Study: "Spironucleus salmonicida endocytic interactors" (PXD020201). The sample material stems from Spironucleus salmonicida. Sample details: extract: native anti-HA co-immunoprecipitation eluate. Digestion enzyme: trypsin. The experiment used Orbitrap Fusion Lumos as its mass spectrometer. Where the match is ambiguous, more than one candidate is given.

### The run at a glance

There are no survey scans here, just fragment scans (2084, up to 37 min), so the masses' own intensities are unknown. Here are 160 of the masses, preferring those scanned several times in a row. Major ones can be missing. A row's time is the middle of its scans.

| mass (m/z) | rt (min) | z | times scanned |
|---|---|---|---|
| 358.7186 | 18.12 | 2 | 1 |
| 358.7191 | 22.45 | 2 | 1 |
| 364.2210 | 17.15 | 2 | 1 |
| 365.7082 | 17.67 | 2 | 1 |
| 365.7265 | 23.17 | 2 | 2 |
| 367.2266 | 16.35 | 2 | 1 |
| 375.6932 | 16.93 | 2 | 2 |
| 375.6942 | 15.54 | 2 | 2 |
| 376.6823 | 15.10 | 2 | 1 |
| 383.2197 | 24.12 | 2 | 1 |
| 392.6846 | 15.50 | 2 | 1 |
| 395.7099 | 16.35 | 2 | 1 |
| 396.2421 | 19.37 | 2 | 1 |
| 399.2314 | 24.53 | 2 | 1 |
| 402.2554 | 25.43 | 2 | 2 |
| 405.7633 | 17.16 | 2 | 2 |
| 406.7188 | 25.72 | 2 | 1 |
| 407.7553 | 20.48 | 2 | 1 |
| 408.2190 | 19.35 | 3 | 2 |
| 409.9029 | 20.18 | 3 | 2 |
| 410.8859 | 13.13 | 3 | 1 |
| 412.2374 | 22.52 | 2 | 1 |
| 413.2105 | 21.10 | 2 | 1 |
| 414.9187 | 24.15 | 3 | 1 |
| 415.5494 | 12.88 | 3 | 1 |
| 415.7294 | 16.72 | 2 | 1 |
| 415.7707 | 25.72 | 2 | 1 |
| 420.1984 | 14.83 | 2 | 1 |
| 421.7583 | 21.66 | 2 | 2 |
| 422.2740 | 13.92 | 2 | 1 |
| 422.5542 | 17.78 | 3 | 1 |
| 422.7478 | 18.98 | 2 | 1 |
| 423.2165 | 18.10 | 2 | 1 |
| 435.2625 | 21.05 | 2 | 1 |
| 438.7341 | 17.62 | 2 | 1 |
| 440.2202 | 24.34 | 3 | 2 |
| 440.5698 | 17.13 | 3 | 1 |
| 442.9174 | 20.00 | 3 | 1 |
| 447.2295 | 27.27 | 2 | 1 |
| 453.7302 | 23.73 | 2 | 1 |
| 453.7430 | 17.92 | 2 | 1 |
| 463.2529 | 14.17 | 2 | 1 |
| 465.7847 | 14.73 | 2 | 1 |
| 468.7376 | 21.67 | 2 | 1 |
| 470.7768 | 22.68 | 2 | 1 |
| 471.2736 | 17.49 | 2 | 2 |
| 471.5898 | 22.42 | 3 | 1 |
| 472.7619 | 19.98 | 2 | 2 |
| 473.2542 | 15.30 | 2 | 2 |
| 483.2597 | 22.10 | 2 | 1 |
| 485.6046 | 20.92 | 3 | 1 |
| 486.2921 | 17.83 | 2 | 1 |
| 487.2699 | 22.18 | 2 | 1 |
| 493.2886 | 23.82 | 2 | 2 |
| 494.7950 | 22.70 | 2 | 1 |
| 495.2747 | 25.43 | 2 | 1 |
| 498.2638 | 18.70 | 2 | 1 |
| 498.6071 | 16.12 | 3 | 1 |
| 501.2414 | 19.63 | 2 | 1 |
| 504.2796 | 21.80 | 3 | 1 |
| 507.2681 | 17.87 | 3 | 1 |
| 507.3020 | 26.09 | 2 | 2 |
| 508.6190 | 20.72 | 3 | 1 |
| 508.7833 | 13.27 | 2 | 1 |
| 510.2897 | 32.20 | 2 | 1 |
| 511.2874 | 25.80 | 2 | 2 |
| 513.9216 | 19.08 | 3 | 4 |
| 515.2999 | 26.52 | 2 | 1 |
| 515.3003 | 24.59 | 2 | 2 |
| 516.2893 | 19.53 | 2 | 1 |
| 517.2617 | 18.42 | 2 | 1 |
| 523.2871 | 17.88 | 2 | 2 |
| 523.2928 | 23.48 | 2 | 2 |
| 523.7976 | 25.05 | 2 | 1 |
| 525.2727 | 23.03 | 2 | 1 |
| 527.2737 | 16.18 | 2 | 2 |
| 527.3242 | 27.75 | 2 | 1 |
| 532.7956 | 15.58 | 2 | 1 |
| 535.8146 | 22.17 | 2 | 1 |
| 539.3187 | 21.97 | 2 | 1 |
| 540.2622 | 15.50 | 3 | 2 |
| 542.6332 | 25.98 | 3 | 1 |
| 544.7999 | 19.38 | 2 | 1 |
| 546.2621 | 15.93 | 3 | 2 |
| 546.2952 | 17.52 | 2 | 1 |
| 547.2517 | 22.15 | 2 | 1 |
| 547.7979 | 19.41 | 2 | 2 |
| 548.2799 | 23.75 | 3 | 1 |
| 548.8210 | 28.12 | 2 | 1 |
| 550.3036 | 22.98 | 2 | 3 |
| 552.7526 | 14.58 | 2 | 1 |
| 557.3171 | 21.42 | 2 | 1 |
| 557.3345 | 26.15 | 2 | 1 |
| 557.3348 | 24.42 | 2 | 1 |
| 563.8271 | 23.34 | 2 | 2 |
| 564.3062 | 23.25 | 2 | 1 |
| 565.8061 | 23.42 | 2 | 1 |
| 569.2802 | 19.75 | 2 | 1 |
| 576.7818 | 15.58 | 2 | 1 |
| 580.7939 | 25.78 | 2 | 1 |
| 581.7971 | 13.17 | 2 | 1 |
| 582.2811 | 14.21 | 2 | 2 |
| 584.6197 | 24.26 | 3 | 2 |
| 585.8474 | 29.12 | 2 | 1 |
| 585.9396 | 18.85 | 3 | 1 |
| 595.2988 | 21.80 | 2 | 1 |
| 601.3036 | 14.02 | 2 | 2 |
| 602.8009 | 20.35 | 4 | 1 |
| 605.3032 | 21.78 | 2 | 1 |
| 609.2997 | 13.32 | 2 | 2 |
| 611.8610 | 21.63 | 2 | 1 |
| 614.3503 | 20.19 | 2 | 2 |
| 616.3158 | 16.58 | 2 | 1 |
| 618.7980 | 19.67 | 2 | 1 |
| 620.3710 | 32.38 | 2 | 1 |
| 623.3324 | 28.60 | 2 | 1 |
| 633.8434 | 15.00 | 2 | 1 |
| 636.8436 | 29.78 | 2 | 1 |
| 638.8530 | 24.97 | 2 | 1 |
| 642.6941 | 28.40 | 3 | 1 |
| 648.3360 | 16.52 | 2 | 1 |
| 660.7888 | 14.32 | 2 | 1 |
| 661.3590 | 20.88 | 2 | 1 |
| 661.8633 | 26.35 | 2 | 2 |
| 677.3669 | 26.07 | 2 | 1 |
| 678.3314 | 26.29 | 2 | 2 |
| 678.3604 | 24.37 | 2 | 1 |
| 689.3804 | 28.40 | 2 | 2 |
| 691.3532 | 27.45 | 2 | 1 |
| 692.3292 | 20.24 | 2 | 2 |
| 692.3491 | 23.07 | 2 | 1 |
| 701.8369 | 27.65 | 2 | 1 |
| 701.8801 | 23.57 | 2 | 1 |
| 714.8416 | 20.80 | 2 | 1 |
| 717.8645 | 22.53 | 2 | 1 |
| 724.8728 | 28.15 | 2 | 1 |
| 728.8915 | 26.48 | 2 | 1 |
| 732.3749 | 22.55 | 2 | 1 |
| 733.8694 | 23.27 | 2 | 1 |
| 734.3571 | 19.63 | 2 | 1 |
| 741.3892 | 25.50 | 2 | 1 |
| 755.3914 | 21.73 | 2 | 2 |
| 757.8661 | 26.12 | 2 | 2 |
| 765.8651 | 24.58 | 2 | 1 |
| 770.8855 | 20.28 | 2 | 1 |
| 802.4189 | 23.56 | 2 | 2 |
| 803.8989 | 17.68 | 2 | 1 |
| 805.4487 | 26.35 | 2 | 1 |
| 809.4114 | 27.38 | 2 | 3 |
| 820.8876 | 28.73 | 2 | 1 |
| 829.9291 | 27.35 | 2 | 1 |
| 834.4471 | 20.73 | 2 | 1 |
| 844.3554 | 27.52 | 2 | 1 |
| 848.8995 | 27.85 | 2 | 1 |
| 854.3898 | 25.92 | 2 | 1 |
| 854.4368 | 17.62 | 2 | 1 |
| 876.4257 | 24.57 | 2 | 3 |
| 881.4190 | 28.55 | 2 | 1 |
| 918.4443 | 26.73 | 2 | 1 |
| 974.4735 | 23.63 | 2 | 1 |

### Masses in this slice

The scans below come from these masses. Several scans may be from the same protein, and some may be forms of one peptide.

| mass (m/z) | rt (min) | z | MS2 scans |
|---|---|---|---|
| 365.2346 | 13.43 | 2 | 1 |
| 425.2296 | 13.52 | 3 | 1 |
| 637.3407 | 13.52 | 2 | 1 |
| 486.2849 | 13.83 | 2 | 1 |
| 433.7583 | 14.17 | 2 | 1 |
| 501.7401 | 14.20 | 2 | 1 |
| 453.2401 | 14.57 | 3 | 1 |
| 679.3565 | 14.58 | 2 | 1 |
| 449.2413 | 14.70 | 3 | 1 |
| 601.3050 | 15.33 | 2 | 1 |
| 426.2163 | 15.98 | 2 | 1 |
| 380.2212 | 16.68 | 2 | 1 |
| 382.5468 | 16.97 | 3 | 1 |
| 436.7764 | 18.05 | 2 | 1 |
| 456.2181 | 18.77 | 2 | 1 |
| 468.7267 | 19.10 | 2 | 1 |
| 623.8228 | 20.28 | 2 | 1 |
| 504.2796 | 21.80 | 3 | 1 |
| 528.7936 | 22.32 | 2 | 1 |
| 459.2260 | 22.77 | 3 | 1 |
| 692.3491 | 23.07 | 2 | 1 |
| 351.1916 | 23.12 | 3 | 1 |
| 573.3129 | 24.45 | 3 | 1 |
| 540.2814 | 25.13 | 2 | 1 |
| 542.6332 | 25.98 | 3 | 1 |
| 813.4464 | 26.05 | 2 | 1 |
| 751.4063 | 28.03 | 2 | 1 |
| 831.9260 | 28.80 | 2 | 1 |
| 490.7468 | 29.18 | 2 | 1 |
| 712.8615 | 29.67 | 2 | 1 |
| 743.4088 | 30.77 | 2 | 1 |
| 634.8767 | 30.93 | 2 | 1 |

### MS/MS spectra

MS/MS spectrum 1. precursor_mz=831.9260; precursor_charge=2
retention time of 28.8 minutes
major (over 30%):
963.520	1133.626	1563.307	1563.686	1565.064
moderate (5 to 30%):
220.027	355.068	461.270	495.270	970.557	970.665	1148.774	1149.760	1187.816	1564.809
Fragment ions:
  461.270 y4+
  963.520 y9+
  1133.626 y11+
Peptide: GASEGQGLGNAFLSNIK (60%); or anything else (40%)

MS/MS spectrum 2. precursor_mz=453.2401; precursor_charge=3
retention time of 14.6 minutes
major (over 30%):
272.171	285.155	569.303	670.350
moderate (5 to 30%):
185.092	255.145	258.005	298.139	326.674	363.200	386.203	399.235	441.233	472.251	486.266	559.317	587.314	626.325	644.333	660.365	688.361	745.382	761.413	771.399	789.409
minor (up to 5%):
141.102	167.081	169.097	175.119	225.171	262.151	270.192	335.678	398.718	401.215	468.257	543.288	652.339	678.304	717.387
Fragment ions:
  141.102 int PA-CO
  169.097 int PA
  175.119 y1+
  255.145 y2-NH3+
  270.192 b2+
  272.171 y2+
  285.155 y5++
  298.139 int PAE
  326.674 y6-H2O++
  335.678 y6++
  386.203 y7++
  399.235 b3+
  401.215 y3+
  468.257 b4-H2O+
  472.251 y4+
  486.266 b4+
  559.317 a5+
  569.303 y5+
  587.314 b5+
  652.339 y6-H2O+
  660.365 a6+
  670.350 y6+
  688.361 b6+
  761.413 a7+
  771.399 y7+
  789.409 b7+
Peptide: RIESTTTPAEPR (99%)

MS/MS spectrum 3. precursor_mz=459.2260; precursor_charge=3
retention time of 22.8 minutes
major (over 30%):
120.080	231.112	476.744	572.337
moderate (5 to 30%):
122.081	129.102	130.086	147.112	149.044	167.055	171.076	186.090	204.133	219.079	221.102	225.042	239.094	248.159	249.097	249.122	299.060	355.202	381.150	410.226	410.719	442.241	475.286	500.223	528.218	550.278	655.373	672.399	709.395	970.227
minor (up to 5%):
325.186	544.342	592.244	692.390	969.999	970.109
Fragment ions:
  120.080 immonium F
  129.102 y1-H2O+
  130.086 y1-NH3+
  147.112 y1+
  248.159 y2+
  249.122 a2+
  325.186 int PNL
  355.202 y6++
  381.150 int DQH
  410.226 y7-H2O++
  410.719 y7-NH3++
  475.286 y4+
  476.744 y8++
  528.218 int FDQH
  550.278 y9++
  572.337 y5+
  709.395 y6+
Peptide: EFFDQHPNLTK (99%)

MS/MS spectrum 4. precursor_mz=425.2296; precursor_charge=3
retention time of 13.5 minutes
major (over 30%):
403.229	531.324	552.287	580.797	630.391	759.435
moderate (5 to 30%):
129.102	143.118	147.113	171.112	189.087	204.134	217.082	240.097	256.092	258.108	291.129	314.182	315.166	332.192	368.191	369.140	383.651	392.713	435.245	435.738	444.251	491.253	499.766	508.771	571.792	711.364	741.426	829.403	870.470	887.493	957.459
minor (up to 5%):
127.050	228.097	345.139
Fragment ions:
  129.102 y1-H2O+
  143.118 a2+
  147.113 y1+
  171.112 b2+
  189.087 int SE-CO
  204.134 y2+
  217.082 int SE
  240.097 int EQ-H2O
  258.108 int EQ
  314.182 y3-H2O+
  315.166 y3-NH3+
  332.192 y3+
  345.139 int SEQ
  403.229 y4+
  435.245 y8-H2O++
  435.738 y8-NH3++
  444.251 y8++
  499.766 y9-H2O++
  508.771 y9++
  531.324 y5+
  552.287 y10++
  571.792 y11-H2O++
  580.797 y11++
  630.391 y6+
  741.426 y7-H2O+
  759.435 y7+
  870.470 y8-NH3+
  887.493 y8+
Peptide: LGSEQEVKAQGK (99%)

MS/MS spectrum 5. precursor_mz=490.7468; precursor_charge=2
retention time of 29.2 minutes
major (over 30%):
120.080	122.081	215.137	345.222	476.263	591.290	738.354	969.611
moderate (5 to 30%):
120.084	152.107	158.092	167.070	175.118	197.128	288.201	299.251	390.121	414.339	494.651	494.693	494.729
Fragment ions:
  120.080 immonium F
  158.092 y1-NH3+
  175.118 y1+
  215.137 a2+
  288.201 y2+
  345.222 y3+
  476.263 y4+
  591.290 y5+
  738.354 y6+
Peptide: ELFDMGIR (99%)

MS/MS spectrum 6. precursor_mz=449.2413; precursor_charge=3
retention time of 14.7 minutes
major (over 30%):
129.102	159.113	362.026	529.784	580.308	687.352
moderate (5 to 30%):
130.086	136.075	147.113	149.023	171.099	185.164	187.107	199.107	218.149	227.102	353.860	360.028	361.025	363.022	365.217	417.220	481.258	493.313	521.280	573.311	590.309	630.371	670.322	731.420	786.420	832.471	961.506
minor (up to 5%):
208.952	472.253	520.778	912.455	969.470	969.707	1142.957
Fragment ions:
  129.102 y1-H2O+
  130.086 y1-NH3+
  147.113 y1+
  159.113 a2+
  187.107 b2+
  199.107 int TP
  218.149 y2+
  227.102 int PE
  365.217 y3+
  472.253 y8-H2O++
  481.258 y8++
  493.313 y4+
  520.778 y9-H2O++
  529.784 y9++
  580.308 y10++
  630.371 y5+
  731.420 y6+
  832.471 y7+
  961.506 y8+
Peptide: SVTPETTHKFAK (99%)

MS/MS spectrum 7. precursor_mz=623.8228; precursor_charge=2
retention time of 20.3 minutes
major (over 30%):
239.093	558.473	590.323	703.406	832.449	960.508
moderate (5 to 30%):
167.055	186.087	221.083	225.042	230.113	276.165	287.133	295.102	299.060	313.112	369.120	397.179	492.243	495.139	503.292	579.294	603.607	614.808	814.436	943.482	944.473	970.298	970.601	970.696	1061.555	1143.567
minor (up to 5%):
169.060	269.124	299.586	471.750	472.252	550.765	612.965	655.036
Fragment ions:
  169.060 b2-NH3+
  186.087 b2+
  230.113 int TQ
  269.124 b3-H2O+
  276.165 y2+
  287.133 b3+
  397.179 b4-H2O+
  471.750 y8-H2O++
  472.252 y8-H2O++ isotope
  503.292 y4+
  579.294 y10-H2O++
  590.323 y5+
  703.406 y6+
  814.436 y7-H2O+
  832.449 y7+
  943.482 y8-NH3+
  960.508 y8+
  1061.555 y9+
Peptide: ANTQELSNLTR (99%)

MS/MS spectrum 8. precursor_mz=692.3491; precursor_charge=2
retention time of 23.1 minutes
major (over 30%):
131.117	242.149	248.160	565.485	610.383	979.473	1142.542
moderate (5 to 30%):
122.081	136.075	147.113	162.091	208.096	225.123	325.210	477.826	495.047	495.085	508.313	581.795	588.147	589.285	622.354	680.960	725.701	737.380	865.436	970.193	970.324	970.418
Fragment ions:
  136.075 immonium Y
  147.113 y1+
  225.123 b2-NH3+
  242.149 b2+
  248.160 y2+
  508.313 y4+
  622.354 y5+
  737.380 y6+
  865.436 y7+
  979.473 y8+
  1142.542 y9+
Peptide: LQYNQDNFITK (99%)

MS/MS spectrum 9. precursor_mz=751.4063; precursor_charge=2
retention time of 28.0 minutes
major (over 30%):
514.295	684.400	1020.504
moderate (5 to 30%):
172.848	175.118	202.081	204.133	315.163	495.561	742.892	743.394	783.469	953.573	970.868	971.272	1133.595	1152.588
Fragment ions:
  202.081 b2+
  204.133 y2+
  315.163 b3+
  514.295 y5+
  684.400 y7+
  742.892 precursor-NH3++
  783.469 y8+
  953.573 y10+
Peptide: NSLSM(+15.99)GLVGLPNVGK (99%)

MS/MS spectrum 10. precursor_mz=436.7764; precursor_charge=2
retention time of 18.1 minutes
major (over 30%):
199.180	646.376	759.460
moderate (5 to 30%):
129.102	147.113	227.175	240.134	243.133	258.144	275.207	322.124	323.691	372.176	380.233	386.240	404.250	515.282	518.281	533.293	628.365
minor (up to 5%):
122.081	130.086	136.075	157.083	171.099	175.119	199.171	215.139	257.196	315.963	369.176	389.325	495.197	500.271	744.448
Fragment ions:
  129.102 y1-H2O+
  130.086 y1-NH3+
  147.113 y1+
  199.180 a2+
  215.139 int LE-CO
  227.175 b2+
  243.133 int LE
  257.196 y2-H2O+
  258.144 y4-H2O++
  275.207 y2+
  323.691 y5++
  372.176 int LEE
  380.233 y6++
  386.240 y3-H2O+
  404.250 y3+
  500.271 int LEEK
  515.282 y4-H2O+
  533.293 y4+
  628.365 y5-H2O+
  646.376 y5+
  759.460 y6+
Peptide: LLLEEKK (99%)

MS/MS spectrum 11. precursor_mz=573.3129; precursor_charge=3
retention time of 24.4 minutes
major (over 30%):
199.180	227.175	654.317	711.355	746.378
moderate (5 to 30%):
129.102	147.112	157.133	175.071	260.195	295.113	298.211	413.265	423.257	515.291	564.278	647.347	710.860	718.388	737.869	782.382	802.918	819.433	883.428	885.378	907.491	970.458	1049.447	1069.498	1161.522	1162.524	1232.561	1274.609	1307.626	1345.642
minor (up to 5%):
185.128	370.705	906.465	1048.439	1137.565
Fragment ions:
  129.102 y1-H2O+
  147.112 y1+
  157.133 int LA-CO
  185.128 int LA
  199.180 a2+
  227.175 b2+
  260.195 y2+
  298.211 b3+
  423.257 y3+
  654.317 y11++
  710.860 y12++
  737.869 y13-NH3++
  746.378 y13++
  802.918 y14++
  819.433 y6-NH3+
  907.491 y7+
  1307.626 y11+
Peptide: LLALGNNDARQEYLK (99%)

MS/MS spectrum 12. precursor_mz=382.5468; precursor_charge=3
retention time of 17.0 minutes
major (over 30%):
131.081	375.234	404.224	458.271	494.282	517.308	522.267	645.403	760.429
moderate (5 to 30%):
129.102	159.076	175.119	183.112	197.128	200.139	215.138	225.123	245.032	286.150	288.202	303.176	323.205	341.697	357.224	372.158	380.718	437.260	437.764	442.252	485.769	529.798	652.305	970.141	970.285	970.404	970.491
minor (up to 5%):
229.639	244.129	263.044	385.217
Fragment ions:
  131.081 a2+
  159.076 b2+
  175.119 y1+
  197.128 int LT-H2O
  215.138 int LT
  244.129 int DK
  286.150 y2-NH3+
  303.176 y2+
  323.205 y5++
  380.718 y6++
  404.224 y3+
  437.260 y7++
  485.769 y8-NH3++
  494.282 y8++
  517.308 y4+
  529.798 y9++
  645.403 y5+
  760.429 y6+
Peptide: SANIDKLTQR (99%)

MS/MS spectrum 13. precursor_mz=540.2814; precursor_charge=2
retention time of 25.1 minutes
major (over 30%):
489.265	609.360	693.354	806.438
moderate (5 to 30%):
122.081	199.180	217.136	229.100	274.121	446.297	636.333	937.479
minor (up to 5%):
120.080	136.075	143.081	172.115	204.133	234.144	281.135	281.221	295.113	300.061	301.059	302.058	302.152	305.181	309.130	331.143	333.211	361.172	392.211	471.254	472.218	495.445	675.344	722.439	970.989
Fragment ions:
  120.080 immonium F
  143.081 b2+
  204.133 y2+
  274.121 b3+
  302.152 int MIG
  305.181 y3+
  392.211 y4+
  471.254 y5-H2O+
  489.265 y5+
  636.333 y6+
  675.344 y7-H2O+
  693.354 y7+
  806.438 y8+
  937.479 y9+
Peptide: AAMIGFPSTGK (99%)

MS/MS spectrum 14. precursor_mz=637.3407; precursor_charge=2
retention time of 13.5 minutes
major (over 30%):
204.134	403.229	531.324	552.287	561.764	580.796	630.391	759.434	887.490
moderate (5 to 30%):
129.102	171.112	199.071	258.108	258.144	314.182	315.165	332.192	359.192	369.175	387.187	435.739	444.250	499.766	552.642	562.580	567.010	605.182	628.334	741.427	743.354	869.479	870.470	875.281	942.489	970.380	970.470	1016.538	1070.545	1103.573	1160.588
Same neutral mass as scan 4, in a different charge state and at about the same time. Recurring here: that scan's y4+, y5+, y6+, y7+, y8+, y8++, y10++ and y11++.
Fragment ions:
  129.102 y1-H2O+
  171.112 b2+
  204.134 y2+
  258.108 int EQ
  258.144 b3+
  314.182 y3-H2O+
  315.165 y3-NH3+
  332.192 y3+
  359.192 a4+
  369.175 b4-H2O+
  387.187 b4+
  403.229 y4+
  435.739 y8-NH3++
  444.250 y8++
  499.766 y9-H2O++
  531.324 y5+
  552.287 y10++
  580.796 y11++
  628.334 precursor-H2O++
  630.391 y6+
  741.427 y7-H2O+
  743.354 b7+
  759.434 y7+
  869.479 y8-H2O+
  870.470 y8-NH3+
  887.490 y8+
  942.489 b9+
  1016.538 y9+
  1070.545 b10+
  1103.573 y10+
  1160.588 y11+
Peptide: LGSEQEVKAQGK (99%)

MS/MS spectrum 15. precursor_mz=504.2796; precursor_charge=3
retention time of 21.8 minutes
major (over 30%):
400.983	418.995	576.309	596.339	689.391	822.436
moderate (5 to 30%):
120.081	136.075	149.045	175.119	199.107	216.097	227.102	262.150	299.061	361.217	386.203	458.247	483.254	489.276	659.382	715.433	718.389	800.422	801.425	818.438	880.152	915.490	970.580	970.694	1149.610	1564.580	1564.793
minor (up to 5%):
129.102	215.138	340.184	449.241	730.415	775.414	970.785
Fragment ions:
  120.081 b2-H2O++
  175.119 y1+
  199.107 int EP-CO
  216.097 int SQ
  227.102 int EP
  262.150 y2+
  340.184 int EPL
  361.217 y3+
  386.203 b3+
  449.241 y8-H2O++
  458.247 y8++
  483.254 b4+
  489.276 y4+
  576.309 y5+
  596.339 b5+
  689.391 y6+
  800.422 y7-H2O+
  818.438 y7+
  822.436 b7+
  915.490 y8+
Peptide: KQEPLPEISQVSR (99%)

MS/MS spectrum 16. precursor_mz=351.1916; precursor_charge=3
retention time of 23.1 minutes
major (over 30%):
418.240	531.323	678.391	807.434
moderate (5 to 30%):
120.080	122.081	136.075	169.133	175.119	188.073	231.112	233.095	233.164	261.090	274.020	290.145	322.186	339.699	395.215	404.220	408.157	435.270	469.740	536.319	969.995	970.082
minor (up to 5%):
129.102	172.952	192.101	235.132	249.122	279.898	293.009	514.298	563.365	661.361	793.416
Fragment ions:
  120.080 immonium F
  175.119 y1+
  233.095 int ME-CO
  261.090 int ME
  290.145 y2+
  339.699 y5++
  395.215 y6-H2O++
  404.220 y6++
  408.157 int MEF
  418.240 y3+
  469.740 y7++
  514.298 y4-NH3+
  531.323 y4+
  661.361 y5-NH3+
  678.391 y5+
  807.434 y6+
Peptide: IMEFIKDR (99%)

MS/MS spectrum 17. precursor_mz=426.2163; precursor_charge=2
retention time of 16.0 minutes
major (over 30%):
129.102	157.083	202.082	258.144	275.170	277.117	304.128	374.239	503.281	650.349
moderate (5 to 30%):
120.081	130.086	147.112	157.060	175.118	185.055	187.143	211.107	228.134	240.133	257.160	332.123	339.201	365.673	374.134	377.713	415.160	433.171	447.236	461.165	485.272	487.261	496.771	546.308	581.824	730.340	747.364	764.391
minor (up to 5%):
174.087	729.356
Fragment ions:
  120.081 immonium F
  129.102 y1-H2O+
  130.086 y1-NH3+
  147.112 y1+
  174.087 a2+
  185.055 b2-NH3+
  202.082 b2+
  228.134 int VQ
  257.160 y2-H2O+
  258.144 y2-NH3+
  275.170 y2+
  277.117 int FE
  332.123 b3-NH3+
  374.239 y3+
  461.165 b4-NH3+
  485.272 y4-H2O+
  503.281 y4+
  650.349 y5+
  747.364 y6-NH3+
  764.391 y6+
Peptide: SNFEVQK (99%)

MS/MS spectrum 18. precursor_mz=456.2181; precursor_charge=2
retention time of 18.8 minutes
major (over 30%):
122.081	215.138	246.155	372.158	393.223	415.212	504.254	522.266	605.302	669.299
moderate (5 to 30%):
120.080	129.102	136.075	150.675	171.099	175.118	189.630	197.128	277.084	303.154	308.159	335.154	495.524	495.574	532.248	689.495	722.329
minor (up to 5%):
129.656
Fragment ions:
  120.080 immonium F
  175.118 y1+
  215.138 a2+
  246.155 y2+
  277.084 int M(+15.99)E
  303.154 y5-CH4SO++
  335.154 y5++
  372.158 b3-H2O+
  393.223 y3+
  504.254 y4-H2O+
  522.266 y4+
  605.302 y5-CH4SO+
  669.299 y5+
Peptide: EIM(+15.99)EFAR (99%)

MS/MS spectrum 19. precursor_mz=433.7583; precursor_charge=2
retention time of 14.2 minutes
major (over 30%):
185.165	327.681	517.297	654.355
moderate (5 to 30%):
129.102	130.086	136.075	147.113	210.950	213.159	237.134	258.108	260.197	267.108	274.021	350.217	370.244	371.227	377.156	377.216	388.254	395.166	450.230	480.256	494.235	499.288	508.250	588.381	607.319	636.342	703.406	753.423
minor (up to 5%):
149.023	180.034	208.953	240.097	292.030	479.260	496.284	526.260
Fragment ions:
  129.102 y1-H2O+
  130.086 y1-NH3+
  147.113 y1+
  185.165 a2+
  213.159 b2+
  237.134 int VH
  240.097 int EQ-H2O
  258.108 int EQ
  260.197 y2+
  267.108 int HE
  327.681 y5++
  350.217 b3+
  370.244 y3-H2O+
  371.227 y3-NH3+
  377.156 int HEQ-H2O
  377.216 y6++
  388.254 y3+
  395.166 int HEQ
  479.260 b4+
  494.235 int VHEQ
  499.288 y4-H2O+
  508.250 int HEQL
  517.297 y4+
  607.319 b5+
  636.342 y5-H2O+
  654.355 y5+
  753.423 y6+
Peptide: IVHEQLK (99%)

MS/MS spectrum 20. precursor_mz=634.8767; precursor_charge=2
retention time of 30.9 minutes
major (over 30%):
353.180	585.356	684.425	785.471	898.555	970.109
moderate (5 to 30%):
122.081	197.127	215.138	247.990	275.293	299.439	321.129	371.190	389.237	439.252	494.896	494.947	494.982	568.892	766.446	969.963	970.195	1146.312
Fragment ions:
  197.127 int VP
  215.138 a2+
  353.180 b3-H2O+
  371.190 b3+
  389.237 y3+
  439.252 int PVLE
  585.356 y5+
  684.425 y6+
  785.471 y7+
  898.555 y8+
Peptide: ELQLTVPVLEK (99%)

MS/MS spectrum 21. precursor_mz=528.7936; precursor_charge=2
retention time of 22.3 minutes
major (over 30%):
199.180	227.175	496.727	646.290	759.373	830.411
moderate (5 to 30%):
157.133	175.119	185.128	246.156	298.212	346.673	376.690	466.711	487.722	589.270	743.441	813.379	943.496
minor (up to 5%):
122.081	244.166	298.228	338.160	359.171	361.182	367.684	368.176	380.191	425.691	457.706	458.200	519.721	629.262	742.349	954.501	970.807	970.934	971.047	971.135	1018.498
Against scan 11, this peptide measures about 661.34 Da lighter. The peaks in common include that scan's b2+ and b3+. Moved by the same mass, divided by the ion's charge: scan 11's y11+ to 646.290 (y6+ here), y12++ to 380.191 (y7++ here).
Fragment ions:
  157.133 int LA-CO
  175.119 y1+
  185.128 int LA
  199.180 a2+
  227.175 b2+
  246.156 y2+
  298.212 b3+
  361.182 y3+
  380.191 y7++
  458.200 y4-NH3+
  589.270 y5+
  629.262 y6-NH3+
  646.290 y6+
  742.349 y7-NH3+
  759.373 y7+
  813.379 y8-NH3+
  830.411 y8+
  943.496 y9+
Peptide: LLALGNNDAR (99%)

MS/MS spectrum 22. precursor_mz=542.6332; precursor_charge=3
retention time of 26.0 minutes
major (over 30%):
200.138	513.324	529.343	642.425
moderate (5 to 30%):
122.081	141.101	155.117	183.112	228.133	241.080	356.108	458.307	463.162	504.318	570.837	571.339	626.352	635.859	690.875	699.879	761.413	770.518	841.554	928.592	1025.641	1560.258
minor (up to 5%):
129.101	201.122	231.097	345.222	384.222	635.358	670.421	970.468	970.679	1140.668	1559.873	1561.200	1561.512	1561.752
Fragment ions:
  200.138 a2+
  228.133 b2+
  345.222 y3+
  384.222 int PSAK
  458.307 y4+
  504.318 y10-H2O++
  513.324 y10++
  529.343 y5+
  570.837 y11++
  571.339 y11++ isotope
  626.352 y12-H2O++
  635.358 y12++
  642.425 y6+
  690.875 y13-H2O++
  699.879 y13++
  770.518 y7+
  841.554 y8+
  928.592 y9+
  1025.641 y10+
  1140.668 y11+
Peptide: NIEEDPSAKLALLGR (99%)

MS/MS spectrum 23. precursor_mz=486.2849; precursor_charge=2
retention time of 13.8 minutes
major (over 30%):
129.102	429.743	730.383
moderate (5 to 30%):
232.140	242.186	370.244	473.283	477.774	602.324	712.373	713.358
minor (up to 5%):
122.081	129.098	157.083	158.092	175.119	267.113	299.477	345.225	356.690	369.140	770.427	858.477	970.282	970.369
Fragment ions:
  158.092 y1-NH3+
  175.119 y1+
  232.140 y2+
  242.186 b2+
  345.225 y3+
  356.690 y6-H2O++
  370.244 b3+
  429.743 y7++
  473.283 y4+
  477.774 precursor-NH3++
  602.324 y5+
  712.373 y6-H2O+
  713.358 y6-NH3+
  730.383 y6+
  858.477 y7+
Peptide: LKQEQIGR (99%)

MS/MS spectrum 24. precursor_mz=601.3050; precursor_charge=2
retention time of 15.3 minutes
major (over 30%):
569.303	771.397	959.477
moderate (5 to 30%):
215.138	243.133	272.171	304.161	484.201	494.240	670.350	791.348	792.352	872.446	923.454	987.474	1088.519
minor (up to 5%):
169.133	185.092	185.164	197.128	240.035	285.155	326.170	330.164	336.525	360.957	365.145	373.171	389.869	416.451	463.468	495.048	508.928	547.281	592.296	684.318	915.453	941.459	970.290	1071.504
Compared with scan 2, this peptide measures about 156.10 Da lighter. The peaks in common include that scan's y2+, y5+, y5++, y6+ and y7+. Moved by the same mass: that scan's b3+ to 243.133 (b2+ here), b4+ to 330.164 (b3+ here).
Fragment ions:
  215.138 a2+
  243.133 b2+
  272.171 y2+
  285.155 y5++
  330.164 b3+
  569.303 y5+
  592.296 precursor-H2O++
  670.350 y6+
  771.397 y7+
  872.446 y8+
  941.459 y9-H2O+
  959.477 y9+
  1088.519 y10+
Peptide: IESTTTPAEPR (99%)

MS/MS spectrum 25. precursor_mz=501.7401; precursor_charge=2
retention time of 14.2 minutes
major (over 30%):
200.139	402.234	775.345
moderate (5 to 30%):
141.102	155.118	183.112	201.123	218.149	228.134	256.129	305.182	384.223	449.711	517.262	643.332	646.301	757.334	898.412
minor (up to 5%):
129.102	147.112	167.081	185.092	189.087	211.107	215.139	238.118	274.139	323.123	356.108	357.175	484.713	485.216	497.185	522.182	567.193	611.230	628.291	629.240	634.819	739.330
Compared with scan 22, the neutral mass is about 623.41 Da lighter. The peaks in common include scan 22's b2+. Shifted by that mass: that scan's y8+ to 218.149 (y2+ here), y9+ to 305.182 (y3+ here), y10+ to 402.234 (y4+ here), y11+ to 517.262 (y5+ here).
Fragment ions:
  129.102 y1-H2O+
  147.112 y1+
  167.081 int PS-H2O
  185.092 int PS
  200.139 a2+
  201.123 y2-NH3+
  211.107 b2-NH3+
  218.149 y2+
  228.134 b2+
  238.118 int PSA-H2O
  256.129 int PSA
  305.182 y3+
  357.175 b3+
  384.223 y4-H2O+
  402.234 y4+
  517.262 y5+
  628.291 y6-H2O+
  646.301 y6+
  757.334 y7-H2O+
  775.345 y7+
Peptide: NIEEDPSAK (99%)

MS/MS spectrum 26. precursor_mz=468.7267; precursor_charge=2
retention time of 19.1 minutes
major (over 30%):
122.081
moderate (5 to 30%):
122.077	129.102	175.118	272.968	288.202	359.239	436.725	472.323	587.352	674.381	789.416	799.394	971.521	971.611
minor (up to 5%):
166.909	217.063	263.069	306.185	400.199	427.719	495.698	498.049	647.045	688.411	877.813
Fragment ions:
  175.118 y1+
  263.069 b2+
  288.202 y2+
  359.239 y3+
  436.725 precursor-CH4SO++
  472.323 y4+
  587.352 y5+
  674.381 y6+
Peptide: M(+15.99)DSDLALR (99%)

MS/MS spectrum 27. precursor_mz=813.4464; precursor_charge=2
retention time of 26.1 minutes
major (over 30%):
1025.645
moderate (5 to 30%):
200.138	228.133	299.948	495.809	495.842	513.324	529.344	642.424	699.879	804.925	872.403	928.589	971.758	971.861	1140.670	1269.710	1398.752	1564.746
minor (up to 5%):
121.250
The same neutral mass as scan 22, at another charge and at about the same time. The peaks in common include that scan's b2+, y5+, y6+, y9+, y10+, y10++, y11+ and y13++.
Fragment ions:
  200.138 a2+
  228.133 b2+
  513.324 y10++
  529.344 y5+
  642.424 y6+
  699.879 y13++
  804.925 precursor-NH3++
  928.589 y9+
  1025.645 y10+
  1140.670 y11+
  1269.710 y12+
  1398.752 y13+
Peptide: NIEEDPSAKLALLGR (99%)

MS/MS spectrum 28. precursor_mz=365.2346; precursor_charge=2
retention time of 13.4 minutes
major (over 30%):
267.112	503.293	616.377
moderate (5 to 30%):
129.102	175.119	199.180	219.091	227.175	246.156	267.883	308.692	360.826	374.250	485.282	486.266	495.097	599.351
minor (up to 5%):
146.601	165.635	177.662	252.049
Fragment ions:
  175.119 y1+
  246.156 y2+
  308.692 y6++
  599.351 y6-NH3+
  616.377 y6+
Peptide: ISGLLAR (55%); or anything else (45%)

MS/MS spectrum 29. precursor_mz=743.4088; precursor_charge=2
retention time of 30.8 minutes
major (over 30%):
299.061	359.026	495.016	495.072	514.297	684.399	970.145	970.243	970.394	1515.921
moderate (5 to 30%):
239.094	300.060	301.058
Fragment ions:
  514.297 y5+
  684.399 y7+
Peptide: NSLSMGLVGLPNVGK (60%); or anything else (40%)

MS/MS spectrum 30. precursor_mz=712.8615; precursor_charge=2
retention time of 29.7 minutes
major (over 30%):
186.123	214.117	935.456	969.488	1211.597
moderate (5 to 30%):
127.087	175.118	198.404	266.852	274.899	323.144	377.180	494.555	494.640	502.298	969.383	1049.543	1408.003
Fragment ions:
  175.118 y1+
  186.123 a2+
  214.117 b2+
  377.180 b3+
  502.298 y4+
  935.456 y8+
  1211.597 y10+
Peptide: NVYLFNGDLVDR (90%)

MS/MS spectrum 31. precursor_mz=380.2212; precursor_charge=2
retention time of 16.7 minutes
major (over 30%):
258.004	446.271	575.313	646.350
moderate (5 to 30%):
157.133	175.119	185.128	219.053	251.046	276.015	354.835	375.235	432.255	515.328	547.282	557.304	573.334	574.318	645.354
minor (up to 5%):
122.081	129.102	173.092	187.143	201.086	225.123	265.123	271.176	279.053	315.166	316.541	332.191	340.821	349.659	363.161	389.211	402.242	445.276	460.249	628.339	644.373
Fragment ions:
  157.133 a2+
  173.092 int AE-CO
  175.119 y1+
  185.128 b2+
  201.086 int AE
  271.176 y2-NH3+
  315.166 y6-NH3++
  375.235 y3+
  446.271 y4+
  557.304 y5-H2O+
  575.313 y5+
  628.339 y6-H2O+
  646.350 y6+
Peptide: IAEASLR (98%)

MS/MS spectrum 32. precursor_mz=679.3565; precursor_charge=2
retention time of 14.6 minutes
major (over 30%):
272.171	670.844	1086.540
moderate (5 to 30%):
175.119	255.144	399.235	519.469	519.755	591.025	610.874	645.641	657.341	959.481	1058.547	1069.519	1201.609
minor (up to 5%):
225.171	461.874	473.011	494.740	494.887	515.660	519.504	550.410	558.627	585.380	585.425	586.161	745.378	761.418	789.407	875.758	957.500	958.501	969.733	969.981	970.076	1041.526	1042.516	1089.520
The same neutral mass as scan 2, at another charge and at about the same time. Shared peaks include scan 2's b3+, b7+, y1+ and y2+.
Fragment ions:
  175.119 y1+
  255.144 y2-NH3+
  272.171 y2+
  399.235 b3+
  670.844 precursor-NH3++
  761.418 a7+
  789.407 b7+
  957.500 b9+
  958.501 b9+ isotope
  959.481 y9+
  1058.547 a10+
  1069.519 b10-NH3+
  1086.540 b10+
  1201.609 y11+
Peptide: RIESTTTPAEPR (99%)

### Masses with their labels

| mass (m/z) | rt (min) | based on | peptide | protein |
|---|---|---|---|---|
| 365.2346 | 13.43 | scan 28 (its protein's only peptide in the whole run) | ISGLLAR (uncertain) | Uncharacterized protein (V6LME1), if the peptide is right (rests on one peptide) |
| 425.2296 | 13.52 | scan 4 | LGSEQEVKAQGK | Obg-like ATPase 1 (V6LW64) |
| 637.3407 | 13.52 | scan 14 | LGSEQEVKAQGK | Obg-like ATPase 1 (V6LW64) |
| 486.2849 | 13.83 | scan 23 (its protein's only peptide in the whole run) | LKQEQIGR | Uncharacterized protein (V6LB46) (rests on one peptide) |
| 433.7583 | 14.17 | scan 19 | IVHEQLK | Histone deacetylase (V6M194) |
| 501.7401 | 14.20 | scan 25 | NIEEDPSAK | Obg-like ATPase 1 (V6LW64) |
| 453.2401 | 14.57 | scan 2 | RIESTTTPAEPR | Uncharacterized protein (V6LRE1) |
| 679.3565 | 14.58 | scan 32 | RIESTTTPAEPR | Uncharacterized protein (V6LRE1) |
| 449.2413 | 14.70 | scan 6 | SVTPETTHKFAK | Histone deacetylase (V6M194) |
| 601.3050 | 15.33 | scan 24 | IESTTTPAEPR | Uncharacterized protein (V6LRE1) |
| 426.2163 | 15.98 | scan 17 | SNFEVQK | B-box zinc finger domain-containing protein (V6LNT3) |
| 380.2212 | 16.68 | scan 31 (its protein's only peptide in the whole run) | IAEASLR | tRNA-guanosine(34) queuine transglycosylase (V6LYU9) (rests on one peptide) |
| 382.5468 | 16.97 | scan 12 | SANIDKLTQR | Uncharacterized protein (V6LRE1) |
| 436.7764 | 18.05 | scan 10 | LLLEEKK | Obg-like ATPase 1 (V6LW64) |
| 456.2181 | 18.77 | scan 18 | EIM(+15.99)EFAR | Serine/threonine-protein phosphatase (V6LJP9) |
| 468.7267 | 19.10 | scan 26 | M(+15.99)DSDLALR | Uncharacterized protein (V6LRE1) |
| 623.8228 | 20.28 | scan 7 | ANTQELSNLTR | B-box zinc finger domain-containing protein (V6LNT3) |
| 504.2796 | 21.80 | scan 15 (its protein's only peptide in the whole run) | KQEPLPEISQVSR | Uncharacterized protein (V6LNM0) (rests on one peptide) |
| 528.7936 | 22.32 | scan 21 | LLALGNNDAR | Obg-like ATPase 1 (V6LW64) |
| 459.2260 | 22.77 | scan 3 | EFFDQHPNLTK | Serine/threonine-protein phosphatase (V6LJP9) |
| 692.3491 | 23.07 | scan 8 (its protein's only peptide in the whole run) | LQYNQDNFITK | Uncharacterized protein (V6LN12) (rests on one peptide) |
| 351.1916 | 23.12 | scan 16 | IMEFIKDR | Obg-like ATPase 1 (V6LW64) |
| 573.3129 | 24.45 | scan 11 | LLALGNNDARQEYLK | Obg-like ATPase 1 (V6LW64) |
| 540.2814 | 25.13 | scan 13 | AAMIGFPSTGK | Developmentally regulated GTP-binding protein 1 (V6LW05) |
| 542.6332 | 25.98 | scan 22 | NIEEDPSAKLALLGR | Obg-like ATPase 1 (V6LW64) |
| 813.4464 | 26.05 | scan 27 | NIEEDPSAKLALLGR | Obg-like ATPase 1 (V6LW64) |
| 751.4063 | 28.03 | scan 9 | NSLSM(+15.99)GLVGLPNVGK | Obg-like ATPase 1 (V6LW64) |
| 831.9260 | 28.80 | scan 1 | GASEGQGLGNAFLSNIK (uncertain) | Obg-like ATPase 1 (V6LW64), if the peptide is right |
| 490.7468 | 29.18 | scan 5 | ELFDMGIR | Developmentally regulated GTP-binding protein 1 (V6LW05) |
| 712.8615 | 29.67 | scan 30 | NVYLFNGDLVDR | Serine/threonine-protein phosphatase (V6LJP9) |
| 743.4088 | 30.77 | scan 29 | NSLSMGLVGLPNVGK (uncertain) | Obg-like ATPase 1 (V6LW64), if the peptide is right |
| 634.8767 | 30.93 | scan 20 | ELQLTVPVLEK | Obg-like ATPase 1 (V6LW64) |

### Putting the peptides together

- Scans 2, 12, 24, 26 and 32: 4 peptides of Uncharacterized protein (SS50377_12728, V6LRE1). These scans cover residues 20-27, 135-144 and 172-183 of its 299 residues.
- Scans 3, 18 and 30: 3 peptides of Serine/threonine-protein phosphatase (SS50377_15266, V6LJP9). These scans cover residues 17-23, 116-127 and 346-356 of its 417 residues.
- Scans 4, 9, 10, 11, 14, 16, 20, 21, 22, 25 and 27: 9 peptides of Obg-like ATPase 1 (SS50377_15074, V6LW64). These scans cover residues 6-20, 23-37, 180-190, 193-199, 247-254, 271-285 and 359-370 of its 400 residues. Scans 1 and 29 may belong here too.
- Scans 5 and 13: 2 peptides of Developmentally regulated GTP-binding protein 1 (SS50377_10907, V6LW05). These scans cover residues 65-75 and 162-169 of its 363 residues.
- Scans 6 and 19: 2 peptides of Histone deacetylase (SS50377_13007, V6M194). These scans cover residues 71-82 and 359-365 of its 451 residues.
- Scans 7 and 17: 2 peptides of B-box zinc finger domain-containing protein (SS50377_14707, V6LNT3). These scans cover residues 130-136 and 175-185 of its 427 residues.